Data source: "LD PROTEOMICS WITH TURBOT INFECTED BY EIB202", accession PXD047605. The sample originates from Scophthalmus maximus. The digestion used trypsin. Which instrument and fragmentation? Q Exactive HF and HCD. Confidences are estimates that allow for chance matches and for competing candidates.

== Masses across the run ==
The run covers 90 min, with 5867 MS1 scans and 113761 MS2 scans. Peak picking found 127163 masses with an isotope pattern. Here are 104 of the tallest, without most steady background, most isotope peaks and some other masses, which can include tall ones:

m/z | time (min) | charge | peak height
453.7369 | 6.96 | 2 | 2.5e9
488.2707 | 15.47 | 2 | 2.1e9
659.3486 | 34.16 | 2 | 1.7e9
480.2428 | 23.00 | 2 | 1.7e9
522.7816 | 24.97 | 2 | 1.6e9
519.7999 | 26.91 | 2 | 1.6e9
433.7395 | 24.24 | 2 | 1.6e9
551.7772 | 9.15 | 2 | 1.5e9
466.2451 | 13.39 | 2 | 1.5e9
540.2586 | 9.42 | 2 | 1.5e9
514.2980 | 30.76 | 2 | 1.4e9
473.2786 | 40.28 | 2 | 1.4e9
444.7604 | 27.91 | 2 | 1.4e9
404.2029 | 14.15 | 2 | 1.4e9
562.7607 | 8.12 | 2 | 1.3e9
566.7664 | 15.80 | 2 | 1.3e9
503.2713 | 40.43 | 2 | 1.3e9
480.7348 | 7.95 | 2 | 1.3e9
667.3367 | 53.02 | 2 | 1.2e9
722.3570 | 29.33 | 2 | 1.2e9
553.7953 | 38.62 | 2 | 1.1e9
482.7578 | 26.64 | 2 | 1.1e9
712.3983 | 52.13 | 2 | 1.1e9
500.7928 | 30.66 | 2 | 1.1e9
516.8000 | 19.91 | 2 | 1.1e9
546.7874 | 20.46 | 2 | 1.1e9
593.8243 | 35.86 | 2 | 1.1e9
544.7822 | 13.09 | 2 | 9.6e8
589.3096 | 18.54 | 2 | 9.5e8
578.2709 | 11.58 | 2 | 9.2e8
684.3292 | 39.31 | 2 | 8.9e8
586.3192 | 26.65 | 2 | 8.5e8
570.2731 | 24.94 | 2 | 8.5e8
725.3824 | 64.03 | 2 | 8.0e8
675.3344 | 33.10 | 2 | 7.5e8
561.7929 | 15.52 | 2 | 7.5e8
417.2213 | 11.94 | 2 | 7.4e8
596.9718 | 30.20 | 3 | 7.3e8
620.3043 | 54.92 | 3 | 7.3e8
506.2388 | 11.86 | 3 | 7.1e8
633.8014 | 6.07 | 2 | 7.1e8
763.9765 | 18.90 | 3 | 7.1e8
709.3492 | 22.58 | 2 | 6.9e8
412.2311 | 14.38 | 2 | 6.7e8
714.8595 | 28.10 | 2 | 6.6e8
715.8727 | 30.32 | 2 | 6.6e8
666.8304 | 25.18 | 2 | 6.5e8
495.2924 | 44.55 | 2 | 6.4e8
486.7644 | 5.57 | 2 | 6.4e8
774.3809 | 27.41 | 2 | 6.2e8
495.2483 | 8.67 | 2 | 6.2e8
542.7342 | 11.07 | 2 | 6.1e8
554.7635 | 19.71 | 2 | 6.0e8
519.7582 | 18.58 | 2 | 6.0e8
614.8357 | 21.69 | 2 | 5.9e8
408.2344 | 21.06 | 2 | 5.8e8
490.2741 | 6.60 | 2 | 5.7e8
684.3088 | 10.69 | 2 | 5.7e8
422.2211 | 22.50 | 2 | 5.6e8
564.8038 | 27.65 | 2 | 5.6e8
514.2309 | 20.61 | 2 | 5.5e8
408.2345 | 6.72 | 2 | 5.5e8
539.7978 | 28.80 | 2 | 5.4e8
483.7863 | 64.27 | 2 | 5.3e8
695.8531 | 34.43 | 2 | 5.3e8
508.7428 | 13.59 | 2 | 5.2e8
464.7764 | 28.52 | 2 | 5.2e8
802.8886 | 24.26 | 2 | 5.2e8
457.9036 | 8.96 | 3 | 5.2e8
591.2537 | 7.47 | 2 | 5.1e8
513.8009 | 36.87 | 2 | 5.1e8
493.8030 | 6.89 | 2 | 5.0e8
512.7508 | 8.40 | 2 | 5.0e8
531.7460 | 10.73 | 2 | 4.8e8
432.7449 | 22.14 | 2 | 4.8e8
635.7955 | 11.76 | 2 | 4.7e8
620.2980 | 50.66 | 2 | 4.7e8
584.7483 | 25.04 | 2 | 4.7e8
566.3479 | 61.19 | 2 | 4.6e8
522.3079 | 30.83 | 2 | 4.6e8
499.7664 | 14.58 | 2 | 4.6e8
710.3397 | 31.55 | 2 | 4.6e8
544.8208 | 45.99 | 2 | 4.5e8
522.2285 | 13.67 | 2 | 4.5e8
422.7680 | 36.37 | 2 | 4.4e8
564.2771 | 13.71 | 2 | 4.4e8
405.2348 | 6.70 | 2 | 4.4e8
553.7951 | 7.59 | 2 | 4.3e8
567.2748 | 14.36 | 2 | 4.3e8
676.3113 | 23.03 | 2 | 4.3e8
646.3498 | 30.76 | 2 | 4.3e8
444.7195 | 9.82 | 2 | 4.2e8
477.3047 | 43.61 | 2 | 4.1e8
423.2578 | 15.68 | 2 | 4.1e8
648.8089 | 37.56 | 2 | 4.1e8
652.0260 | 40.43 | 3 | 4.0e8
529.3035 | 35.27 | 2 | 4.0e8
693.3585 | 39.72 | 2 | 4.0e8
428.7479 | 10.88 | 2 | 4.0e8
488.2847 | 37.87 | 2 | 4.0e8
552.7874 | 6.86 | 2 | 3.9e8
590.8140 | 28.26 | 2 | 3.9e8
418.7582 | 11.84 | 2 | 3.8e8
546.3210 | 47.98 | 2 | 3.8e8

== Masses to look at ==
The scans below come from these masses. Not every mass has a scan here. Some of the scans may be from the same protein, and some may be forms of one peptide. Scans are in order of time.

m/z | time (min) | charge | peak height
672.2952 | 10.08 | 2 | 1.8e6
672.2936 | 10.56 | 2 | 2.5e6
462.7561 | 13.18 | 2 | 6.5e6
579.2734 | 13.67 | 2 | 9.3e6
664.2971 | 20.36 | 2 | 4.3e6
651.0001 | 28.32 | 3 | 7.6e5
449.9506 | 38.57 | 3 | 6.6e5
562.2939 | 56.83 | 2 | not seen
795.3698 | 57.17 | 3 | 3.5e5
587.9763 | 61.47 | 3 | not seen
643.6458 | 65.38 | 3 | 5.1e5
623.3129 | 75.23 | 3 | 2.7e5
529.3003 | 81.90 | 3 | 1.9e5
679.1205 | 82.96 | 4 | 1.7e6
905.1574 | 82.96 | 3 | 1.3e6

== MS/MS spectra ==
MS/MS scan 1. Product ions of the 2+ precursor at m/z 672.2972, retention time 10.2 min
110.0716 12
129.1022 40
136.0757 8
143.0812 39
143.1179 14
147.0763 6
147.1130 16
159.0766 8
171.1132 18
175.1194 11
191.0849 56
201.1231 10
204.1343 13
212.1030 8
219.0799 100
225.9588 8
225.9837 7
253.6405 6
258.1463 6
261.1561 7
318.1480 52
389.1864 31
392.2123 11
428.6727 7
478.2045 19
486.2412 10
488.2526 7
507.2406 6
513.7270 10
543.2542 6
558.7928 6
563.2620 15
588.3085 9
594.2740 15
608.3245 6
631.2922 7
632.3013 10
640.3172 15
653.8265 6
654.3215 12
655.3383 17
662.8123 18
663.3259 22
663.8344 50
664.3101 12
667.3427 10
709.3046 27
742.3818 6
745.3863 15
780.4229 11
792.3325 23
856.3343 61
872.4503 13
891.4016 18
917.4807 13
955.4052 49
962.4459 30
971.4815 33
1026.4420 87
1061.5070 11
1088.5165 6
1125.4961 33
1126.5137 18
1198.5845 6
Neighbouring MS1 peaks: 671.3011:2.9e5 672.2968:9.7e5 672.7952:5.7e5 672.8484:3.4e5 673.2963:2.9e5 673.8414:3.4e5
Sequence: SMVAVM(+15.99)DSDSTGK (confidence 99%)
Interpreted peaks:
ion	m/z
y1 +K	147.1130
y2 +G	204.1343
y4 +ST	392.2123
y5 +D	507.2406
y6 +S	594.2740
y7 +D	709.3046
y8 +M(+15.99)	856.3343
y8++	428.6727
y9 +V	955.4052
y9++	478.2045
y10 +A	1026.4420
y10++	513.7270
y11 +V	1125.4961
y11++	563.2620
b2 +SM	219.0799
b3 +V	318.1480
b4 +A	389.1864
b5 +V	488.2526
y1-H2O	129.1022
y8-CH4SO	792.3325
y9-CH4SO	891.4016
y10-CH4SO	962.4459
y11-CH4SO	1061.5070
a2	191.0849
internal VA-CO	143.1179
internal TG	159.0766
internal VA	171.1132

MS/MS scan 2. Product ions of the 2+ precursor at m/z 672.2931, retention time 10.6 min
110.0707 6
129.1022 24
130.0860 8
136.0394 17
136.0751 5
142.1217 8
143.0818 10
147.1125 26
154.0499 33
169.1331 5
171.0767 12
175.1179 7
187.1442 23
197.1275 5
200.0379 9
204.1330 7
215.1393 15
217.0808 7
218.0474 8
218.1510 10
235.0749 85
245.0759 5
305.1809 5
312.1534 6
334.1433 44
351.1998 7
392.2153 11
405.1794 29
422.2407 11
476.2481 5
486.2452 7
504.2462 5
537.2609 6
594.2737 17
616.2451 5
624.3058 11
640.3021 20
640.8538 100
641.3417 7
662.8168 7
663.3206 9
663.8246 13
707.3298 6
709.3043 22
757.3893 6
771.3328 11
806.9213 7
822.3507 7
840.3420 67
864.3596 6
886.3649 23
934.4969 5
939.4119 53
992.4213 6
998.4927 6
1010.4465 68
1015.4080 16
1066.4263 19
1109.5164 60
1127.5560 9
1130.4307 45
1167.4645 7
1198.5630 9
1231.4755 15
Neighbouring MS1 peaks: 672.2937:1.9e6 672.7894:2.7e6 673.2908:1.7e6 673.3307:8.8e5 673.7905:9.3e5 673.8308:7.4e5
The same precursor as scan 1 and at about the same time. A modification may sit on another residue here, which would move the fragments between the two sites. The peaks in common include scan 1's y1, y2, y4, y6 and y7.
Sequence: SM(+15.99)VAVMDSDSTGK (confidence 99%)
Interpreted peaks:
ion	m/z
y1 +K	147.1125
y2 +G	204.1330
y3 +T	305.1809
y4 +S	392.2153
y6 +SD	594.2737
y7 +D	709.3043
y8 +M	840.3420
y9 +V	939.4119
y10 +A	1010.4465
y11 +V	1109.5164
b2 +SM(+15.99)	235.0749
b3 +V	334.1433
b4 +A	405.1794
b5 +V	504.2462
y1-H2O	129.1022
y1-NH3	130.0860
y10-H2O	992.4213
b2-CH4SO	171.0767
b5-H2O	486.2452

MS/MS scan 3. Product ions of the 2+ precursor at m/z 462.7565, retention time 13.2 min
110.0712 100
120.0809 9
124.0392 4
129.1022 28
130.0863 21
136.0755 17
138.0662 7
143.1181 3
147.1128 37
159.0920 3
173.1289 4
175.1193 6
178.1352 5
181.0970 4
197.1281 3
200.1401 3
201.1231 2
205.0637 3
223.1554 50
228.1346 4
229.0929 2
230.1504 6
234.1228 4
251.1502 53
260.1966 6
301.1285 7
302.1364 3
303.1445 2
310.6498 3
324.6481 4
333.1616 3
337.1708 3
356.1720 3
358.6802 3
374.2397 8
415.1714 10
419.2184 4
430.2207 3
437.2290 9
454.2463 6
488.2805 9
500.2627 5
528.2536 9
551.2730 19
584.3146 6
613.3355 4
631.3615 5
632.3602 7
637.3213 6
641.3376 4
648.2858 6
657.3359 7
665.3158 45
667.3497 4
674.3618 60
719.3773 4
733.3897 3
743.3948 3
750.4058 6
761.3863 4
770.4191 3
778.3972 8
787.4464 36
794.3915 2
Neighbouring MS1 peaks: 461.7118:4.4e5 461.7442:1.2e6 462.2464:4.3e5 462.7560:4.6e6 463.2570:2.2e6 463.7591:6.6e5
Sequence: HLWNNIK (confidence 99%)
Interpreted peaks:
ion	m/z
y1 +K	147.1128
y2 +I	260.1966
y3 +N	374.2397
y4 +N	488.2805
y5 +W	674.3618
y6 +L	787.4464
b2 +HL	251.1502
b3 +W	437.2290
b4 +N	551.2730
b5 +N	665.3158
b5++	333.1616
b6 +I	778.3972
y1-H2O	129.1022
y1-NH3	130.0863
y5-NH3	657.3359
y6-NH3	770.4191
b3-H2O	419.2184
b5-NH3	648.2858
b5-NH3++	324.6481
a2	223.1554
a5	637.3213
a6	750.4058
prec-NH3++	454.2463
internal NI-CO	200.1401
internal NI	228.1346
internal NN	229.0929
internal WN	301.1285
internal WNN	415.1714
internal LWNN	528.2536
immonium H	110.0712
immonium W	159.0920

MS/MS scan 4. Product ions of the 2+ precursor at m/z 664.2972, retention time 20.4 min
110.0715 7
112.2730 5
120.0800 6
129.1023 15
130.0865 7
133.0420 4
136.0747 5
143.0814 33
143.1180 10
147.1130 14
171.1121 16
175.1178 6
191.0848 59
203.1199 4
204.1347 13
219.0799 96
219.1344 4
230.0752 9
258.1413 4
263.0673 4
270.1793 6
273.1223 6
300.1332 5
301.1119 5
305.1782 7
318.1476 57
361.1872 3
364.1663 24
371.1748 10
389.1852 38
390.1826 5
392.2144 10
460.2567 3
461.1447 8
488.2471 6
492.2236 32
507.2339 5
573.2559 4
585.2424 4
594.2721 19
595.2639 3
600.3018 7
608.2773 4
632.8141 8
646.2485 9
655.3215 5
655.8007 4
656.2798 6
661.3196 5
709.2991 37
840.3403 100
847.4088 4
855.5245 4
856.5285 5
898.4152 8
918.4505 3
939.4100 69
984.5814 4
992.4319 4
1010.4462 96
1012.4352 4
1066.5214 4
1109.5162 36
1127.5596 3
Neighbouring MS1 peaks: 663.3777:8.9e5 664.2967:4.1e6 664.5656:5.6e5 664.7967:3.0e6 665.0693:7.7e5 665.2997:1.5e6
Relative to scan 2, the neutral mass is about 15.99 Da lighter. The peaks in common include that scan's y3, y4, y6, y7, y8, y9, y10 and y11. Moved by the same mass: that scan's b2 to 219.0799, b3 to 318.1476, b4 to 389.1852.
Sequence: SMVAVMDSDSTGK (confidence 99%)
Interpreted peaks:
ion	m/z
y1 +K	147.1130
y2 +G	204.1347
y3 +T	305.1782
y4 +S	392.2144
y6 +SD	594.2721
y7 +D	709.2991
y8 +M	840.3403
y9 +V	939.4100
y10 +A	1010.4462
y11 +V	1109.5162
b2 +SM	219.0799
b3 +V	318.1476
b4 +A	389.1852
y1-H2O	129.1023
y1-NH3	130.0865
y10-H2O	992.4319
b4-H2O	371.1748
a2	191.0848
internal VA-CO	143.1180
internal VA	171.1121
internal VAV	270.1793

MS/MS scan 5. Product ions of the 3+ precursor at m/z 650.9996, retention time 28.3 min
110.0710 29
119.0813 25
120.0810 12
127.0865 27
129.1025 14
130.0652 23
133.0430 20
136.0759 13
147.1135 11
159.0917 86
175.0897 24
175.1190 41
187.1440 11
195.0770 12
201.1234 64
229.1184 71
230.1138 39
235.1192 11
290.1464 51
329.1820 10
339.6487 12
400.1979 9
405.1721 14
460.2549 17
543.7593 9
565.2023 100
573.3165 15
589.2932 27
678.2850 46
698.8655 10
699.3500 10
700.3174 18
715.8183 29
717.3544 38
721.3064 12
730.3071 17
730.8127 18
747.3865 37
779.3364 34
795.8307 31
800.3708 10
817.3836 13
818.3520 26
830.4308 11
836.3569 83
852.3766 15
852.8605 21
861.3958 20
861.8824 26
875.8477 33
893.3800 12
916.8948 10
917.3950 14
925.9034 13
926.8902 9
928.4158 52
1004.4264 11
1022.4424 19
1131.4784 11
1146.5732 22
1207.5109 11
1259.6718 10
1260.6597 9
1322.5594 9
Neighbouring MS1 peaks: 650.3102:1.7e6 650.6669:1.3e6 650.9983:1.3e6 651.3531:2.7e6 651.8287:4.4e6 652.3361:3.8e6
Sequence: TQVEPHITNTLQEGIDR (confidence 99%)
Interpreted peaks:
ion	m/z
y1 +R	175.1190
y2 +D	290.1464
y4 +GI	460.2549
y5 +E	589.2932
y6 +Q	717.3544
y7 +L	830.4308
y10 +TNT	1146.5732
y11 +I	1259.6718
y12++ +H	698.8655
y13++ +P	747.3865
b2 +TQ	230.1138
b3 +V	329.1820
y6-H2O	699.3500
y6-NH3	700.3174
immonium H	110.0710
Another precursor seems to contribute: VEVYHDGQWGTIC(+57.02)DDR/3 at m/z 650.62, with b2 229.1184, y3 405.1721, y4 565.2023, y5 678.2850, y6 779.3364, y7 836.3569, b8 928.4158, y8 1022.4424, y10 1207.5109

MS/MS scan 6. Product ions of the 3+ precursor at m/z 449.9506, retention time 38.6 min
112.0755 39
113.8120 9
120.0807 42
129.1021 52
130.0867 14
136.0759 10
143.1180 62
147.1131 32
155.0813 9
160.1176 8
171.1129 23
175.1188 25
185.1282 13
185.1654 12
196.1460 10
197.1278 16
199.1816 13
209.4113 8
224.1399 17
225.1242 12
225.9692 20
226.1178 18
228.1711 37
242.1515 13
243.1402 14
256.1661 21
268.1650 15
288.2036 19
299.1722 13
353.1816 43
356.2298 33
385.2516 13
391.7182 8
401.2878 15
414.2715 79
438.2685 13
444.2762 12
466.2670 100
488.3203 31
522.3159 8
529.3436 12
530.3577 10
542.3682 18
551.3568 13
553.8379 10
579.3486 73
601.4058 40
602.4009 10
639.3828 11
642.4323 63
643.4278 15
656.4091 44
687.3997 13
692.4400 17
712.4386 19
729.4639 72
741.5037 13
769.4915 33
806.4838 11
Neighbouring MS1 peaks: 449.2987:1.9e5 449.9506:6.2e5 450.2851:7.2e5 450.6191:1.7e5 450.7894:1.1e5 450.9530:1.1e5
Sequence: unknown

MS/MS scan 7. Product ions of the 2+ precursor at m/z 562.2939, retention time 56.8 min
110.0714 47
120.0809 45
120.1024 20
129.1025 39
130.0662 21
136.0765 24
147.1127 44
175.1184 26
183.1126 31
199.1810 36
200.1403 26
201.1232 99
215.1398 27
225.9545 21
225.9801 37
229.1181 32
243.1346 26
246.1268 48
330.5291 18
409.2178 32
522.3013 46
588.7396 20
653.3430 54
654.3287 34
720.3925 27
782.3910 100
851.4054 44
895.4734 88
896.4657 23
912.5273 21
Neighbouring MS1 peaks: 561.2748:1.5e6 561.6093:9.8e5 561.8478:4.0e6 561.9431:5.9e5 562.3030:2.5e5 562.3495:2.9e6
Sequence: EVIEMLFSR (confidence 99%)
Interpreted peaks:
ion	m/z
y1 +R	175.1184
y3 +FS	409.2178
y4 +L	522.3013
y5 +M	653.3430
y6 +E	782.3910
y7 +I	895.4734
b2 +EV	229.1181
a2	201.1232
internal IE-CO	215.1398
internal IE	243.1346
immonium F	120.0809

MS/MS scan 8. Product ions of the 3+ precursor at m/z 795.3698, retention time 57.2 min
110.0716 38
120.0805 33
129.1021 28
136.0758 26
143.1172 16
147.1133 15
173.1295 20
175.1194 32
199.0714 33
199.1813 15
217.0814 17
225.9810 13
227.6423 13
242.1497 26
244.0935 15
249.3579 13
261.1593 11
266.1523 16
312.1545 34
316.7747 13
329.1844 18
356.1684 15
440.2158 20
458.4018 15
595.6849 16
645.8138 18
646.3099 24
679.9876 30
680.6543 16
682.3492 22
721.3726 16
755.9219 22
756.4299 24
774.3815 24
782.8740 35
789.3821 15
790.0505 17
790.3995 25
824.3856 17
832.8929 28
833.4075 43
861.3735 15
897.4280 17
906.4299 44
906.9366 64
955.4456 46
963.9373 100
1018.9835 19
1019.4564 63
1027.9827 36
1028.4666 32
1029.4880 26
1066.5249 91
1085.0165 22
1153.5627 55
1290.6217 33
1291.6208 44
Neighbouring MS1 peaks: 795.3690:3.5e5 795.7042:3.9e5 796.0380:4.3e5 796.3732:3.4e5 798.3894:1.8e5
Sequence: ESLQDFTC(+57.02)IHSPTFAEQFAR (confidence 99%)
Interpreted peaks:
ion	m/z
y1 +R	175.1194
y6	721.3726
y9 +PTF	1066.5249
y10 +S	1153.5627
y11 +H	1290.6217
y11++	645.8138
y14++ +TC(+57.02)I	832.8929
y15++ +F	906.4299
y16++ +D	963.9373
y17++ +Q	1027.9827
b2 +ES	217.0814
y14-NH3++	824.3856
y15-H2O++	897.4280
y16-NH3++	955.4456
y17-H2O++	1018.9835
y17-NH3++	1019.4564
b2-H2O	199.0714
b3-H2O	312.1545
b4-H2O	440.2158
prec-H2O+++	789.3821
internal LQ	242.1497
internal QD	244.0935
internal SLQ	329.1844
immonium H	110.0716
immonium F	120.0805
y11++ isotope	646.3099
y15++ isotope	906.9366
y11 isotope	1291.6208

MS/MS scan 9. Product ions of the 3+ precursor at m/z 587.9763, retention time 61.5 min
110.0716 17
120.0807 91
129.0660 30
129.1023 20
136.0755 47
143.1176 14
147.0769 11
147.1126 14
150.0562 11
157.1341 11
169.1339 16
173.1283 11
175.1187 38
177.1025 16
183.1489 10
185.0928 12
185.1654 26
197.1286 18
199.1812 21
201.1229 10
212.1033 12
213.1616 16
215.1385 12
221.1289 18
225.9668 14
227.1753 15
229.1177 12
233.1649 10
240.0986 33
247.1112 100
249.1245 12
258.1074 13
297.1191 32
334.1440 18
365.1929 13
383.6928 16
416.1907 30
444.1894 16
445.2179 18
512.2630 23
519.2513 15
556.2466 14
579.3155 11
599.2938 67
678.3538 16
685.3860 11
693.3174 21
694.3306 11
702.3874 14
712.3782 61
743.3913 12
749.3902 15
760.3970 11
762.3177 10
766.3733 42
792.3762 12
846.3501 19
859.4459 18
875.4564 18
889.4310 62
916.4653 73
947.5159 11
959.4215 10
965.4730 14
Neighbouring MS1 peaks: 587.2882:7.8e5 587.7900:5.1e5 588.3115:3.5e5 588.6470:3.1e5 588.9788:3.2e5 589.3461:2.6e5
Sequence: unknown

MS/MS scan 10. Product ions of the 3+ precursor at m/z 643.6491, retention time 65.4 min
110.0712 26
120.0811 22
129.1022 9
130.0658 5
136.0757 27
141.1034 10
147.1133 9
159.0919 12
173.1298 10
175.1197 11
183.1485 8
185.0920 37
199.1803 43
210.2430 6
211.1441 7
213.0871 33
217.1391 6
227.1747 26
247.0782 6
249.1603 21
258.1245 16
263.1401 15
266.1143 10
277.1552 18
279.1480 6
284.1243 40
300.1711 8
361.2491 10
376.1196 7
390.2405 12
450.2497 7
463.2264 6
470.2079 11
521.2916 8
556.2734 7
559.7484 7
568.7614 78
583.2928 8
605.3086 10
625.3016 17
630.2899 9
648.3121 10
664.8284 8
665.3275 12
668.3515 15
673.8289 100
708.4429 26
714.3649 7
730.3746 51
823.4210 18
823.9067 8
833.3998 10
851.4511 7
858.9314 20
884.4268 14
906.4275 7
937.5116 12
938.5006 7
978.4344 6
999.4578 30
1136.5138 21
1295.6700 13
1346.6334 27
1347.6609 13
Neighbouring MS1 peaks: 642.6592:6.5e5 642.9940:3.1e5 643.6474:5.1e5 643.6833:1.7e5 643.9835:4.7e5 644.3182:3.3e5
Sequence: DPAWLPIHDTDFAFQR (confidence 99%)
Interpreted peaks:
ion	m/z
y1 +R	175.1197
y3 +FQ	450.2497
y4 +A	521.2916
y5 +F	668.3515
y7 +TD	884.4268
y8 +D	999.4578
y9 +H	1136.5138
y9++	568.7614
y10++ +I	625.3016
y11 +P	1346.6334
y11++	673.8289
y12++ +L	730.3746
y13++ +W	823.4210
y14++ +A	858.9314
y15+++ +P	605.3086
b2 +DP	213.0871
b3 +A	284.1243
b4 +W	470.2079
b5 +L	583.2928
y9-H2O++	559.7484
y11-H2O++	664.8284
y11-NH3++	665.3275
b3-H2O	266.1143
a2	185.0920
internal LP-CO	183.1485
internal LP	211.1441
internal AW	258.1245
internal WL	300.1711
immonium H	110.0712
immonium F	120.0811
immonium W	159.0919

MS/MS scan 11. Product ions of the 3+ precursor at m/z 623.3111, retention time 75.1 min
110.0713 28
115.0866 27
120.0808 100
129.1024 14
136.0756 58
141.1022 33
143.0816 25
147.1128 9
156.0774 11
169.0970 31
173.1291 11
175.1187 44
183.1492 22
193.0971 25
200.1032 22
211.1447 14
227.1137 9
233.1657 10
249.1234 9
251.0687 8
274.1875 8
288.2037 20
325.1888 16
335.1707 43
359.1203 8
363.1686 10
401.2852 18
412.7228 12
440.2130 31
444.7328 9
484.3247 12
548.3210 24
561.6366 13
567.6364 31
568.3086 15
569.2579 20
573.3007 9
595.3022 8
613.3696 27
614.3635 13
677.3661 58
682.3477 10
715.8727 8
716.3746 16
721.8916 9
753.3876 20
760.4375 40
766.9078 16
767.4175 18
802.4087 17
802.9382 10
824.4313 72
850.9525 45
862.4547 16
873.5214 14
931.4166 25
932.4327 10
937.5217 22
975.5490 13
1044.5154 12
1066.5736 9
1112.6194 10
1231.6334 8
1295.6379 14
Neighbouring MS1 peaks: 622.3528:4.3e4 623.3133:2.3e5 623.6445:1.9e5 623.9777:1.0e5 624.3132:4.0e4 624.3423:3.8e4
Sequence: AAGYPLNDELFEM(+15.99)IIR (confidence 99%)
Interpreted peaks:
ion	m/z
y1 +R	175.1187
y2 +I	288.2037
y3 +I	401.2852
y4 +M(+15.99)	548.3210
y5 +E	677.3661
y6 +F	824.4313
y6++	412.7228
y7 +L	937.5217
y8 +E	1066.5736
y10 +ND	1295.6379
y12++ +PL	753.3876
b2 +AA	143.0816
b3 +G	200.1032
b4 +Y	363.1686
b6 +PL	573.3007
b9 +NDE	931.4166
b10 +L	1044.5154
y4-CH4SO	484.3247
y5-CH4SO	613.3696
y6-CH4SO	760.4375
y7-CH4SO	873.5214
y10-CH4SO	1231.6334
a2	115.0866
a4	335.1707
internal PL-CO	183.1492
internal PL	211.1447
internal PLN	325.1888
internal NDE	359.1203
internal PLND	440.2130
internal PLNDE	569.2579
immonium F	120.0808
immonium Y	136.0756

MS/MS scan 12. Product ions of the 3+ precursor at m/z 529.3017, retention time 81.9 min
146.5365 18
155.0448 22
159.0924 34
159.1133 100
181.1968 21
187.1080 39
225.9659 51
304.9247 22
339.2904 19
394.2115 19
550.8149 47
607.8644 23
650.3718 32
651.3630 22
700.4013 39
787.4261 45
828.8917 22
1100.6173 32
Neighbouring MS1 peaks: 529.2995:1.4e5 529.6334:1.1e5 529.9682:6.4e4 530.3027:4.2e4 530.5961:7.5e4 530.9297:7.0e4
Sequence: SVWLSLLHFLSQR (confidence 85%)
Interpreted peaks:
ion	m/z
y5	650.3718
y6 +H	787.4261
y6++	394.2115
y9 +SLL	1100.6173
y9++	550.8149
y11++ +WL	700.4013
b2 +SV	187.1080
a2	159.1133
immonium W	159.0924

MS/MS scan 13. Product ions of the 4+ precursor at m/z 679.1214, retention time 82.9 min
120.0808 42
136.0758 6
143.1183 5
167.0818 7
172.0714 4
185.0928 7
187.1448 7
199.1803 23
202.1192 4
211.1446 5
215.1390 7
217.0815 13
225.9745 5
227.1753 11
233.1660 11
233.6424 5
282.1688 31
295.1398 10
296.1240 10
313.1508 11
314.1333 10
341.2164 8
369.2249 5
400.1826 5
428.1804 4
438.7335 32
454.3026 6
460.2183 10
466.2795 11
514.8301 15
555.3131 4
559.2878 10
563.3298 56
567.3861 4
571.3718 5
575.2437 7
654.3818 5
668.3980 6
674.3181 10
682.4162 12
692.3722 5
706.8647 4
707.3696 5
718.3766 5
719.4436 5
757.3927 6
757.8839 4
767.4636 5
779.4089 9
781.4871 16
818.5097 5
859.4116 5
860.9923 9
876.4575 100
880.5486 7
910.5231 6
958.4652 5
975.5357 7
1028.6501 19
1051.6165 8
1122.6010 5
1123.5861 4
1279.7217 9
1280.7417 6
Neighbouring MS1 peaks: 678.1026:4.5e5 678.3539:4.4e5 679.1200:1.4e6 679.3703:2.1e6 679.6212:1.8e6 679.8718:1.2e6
Sequence: LIGGILDVVGNIDPSQFVPSEPPPPR (confidence 99%)
Interpreted peaks:
ion	m/z
y3 +PPR	369.2249
y4 +P	466.2795
y4++	233.6424
y5 +P	563.3298
y5++	282.1688
y6 +E	692.3722
y7 +S	779.4089
y8 +P	876.4575
y8++	438.7335
y9 +V	975.5357
y10 +F	1122.6010
b2 +LI	227.1753
b4 +GG	341.2164
b5 +I	454.3026
b6 +L	567.3861
b7 +D	682.4162
b8 +V	781.4871
b9 +V	880.5486
b11 +GN	1051.6165
b13 +ID	1279.7217
a2	199.1803
internal PS-H2O	167.0818
internal GN	172.0714
internal PS	185.0928
internal SE	217.0815
internal PSQ-H2O	295.1398
internal PSE-H2O	296.1240
internal PSQ	313.1508
internal PSE	314.1333
internal GNID	400.1826
internal DPSQ	428.1804
internal PSQF	460.2183
internal PSQFV	559.2878
immonium F	120.0808

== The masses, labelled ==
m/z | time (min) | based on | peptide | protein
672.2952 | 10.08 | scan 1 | SMVAVM(+15.99)DSDSTGK | capns1a
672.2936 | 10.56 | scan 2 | SM(+15.99)VAVMDSDSTGK | capns1a
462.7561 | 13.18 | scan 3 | HLWNNIK | capns1a
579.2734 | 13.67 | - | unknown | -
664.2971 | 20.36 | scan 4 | SMVAVMDSDSTGK | capns1a
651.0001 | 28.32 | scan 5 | TQVEPHITNTLQEGIDR | Putative helicase SKI2W (A0A2U9CXM2)
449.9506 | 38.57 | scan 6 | unknown | -
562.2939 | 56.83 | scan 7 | EVIEMLFSR | Putative helicase SKI2W (A0A2U9CXM2)
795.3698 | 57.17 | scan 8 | ESLQDFTC(+57.02)IHSPTFAEQFAR | Putative helicase SKI2W (A0A2U9CXM2)
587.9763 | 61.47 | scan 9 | unknown | -
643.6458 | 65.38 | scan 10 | DPAWLPIHDTDFAFQR | Putative helicase SKI2W (A0A2U9CXM2)
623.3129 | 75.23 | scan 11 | AAGYPLNDELFEM(+15.99)IIR | capns1a
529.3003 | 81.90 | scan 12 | SVWLSLLHFLSQR | Putative helicase SKI2W (A0A2U9CXM2)
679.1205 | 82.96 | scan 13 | LIGGILDVVGNIDPSQFVPSEPPPPR | capns1a
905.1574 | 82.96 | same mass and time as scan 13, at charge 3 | LIGGILDVVGNIDPSQFVPSEPPPPR | capns1a

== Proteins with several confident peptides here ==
- Scans 1, 2, 3, 4, 11 and 13: 4 peptides of Calpain, small subunit 1 a (capns1a, A0A8D3A0E5). These scans cover residues 7-32, 94-106, 114-120 and 148-163 of its 216 residues.
- Scans 5, 7, 8, 10 and 12: 5 peptides of Putative helicase SKI2W (SMAX5B_015912, A0A2U9CXM2). These scans cover residues 56-71, 547-559, 640-648, 996-1015 and 1110-1126 of its 1247 residues.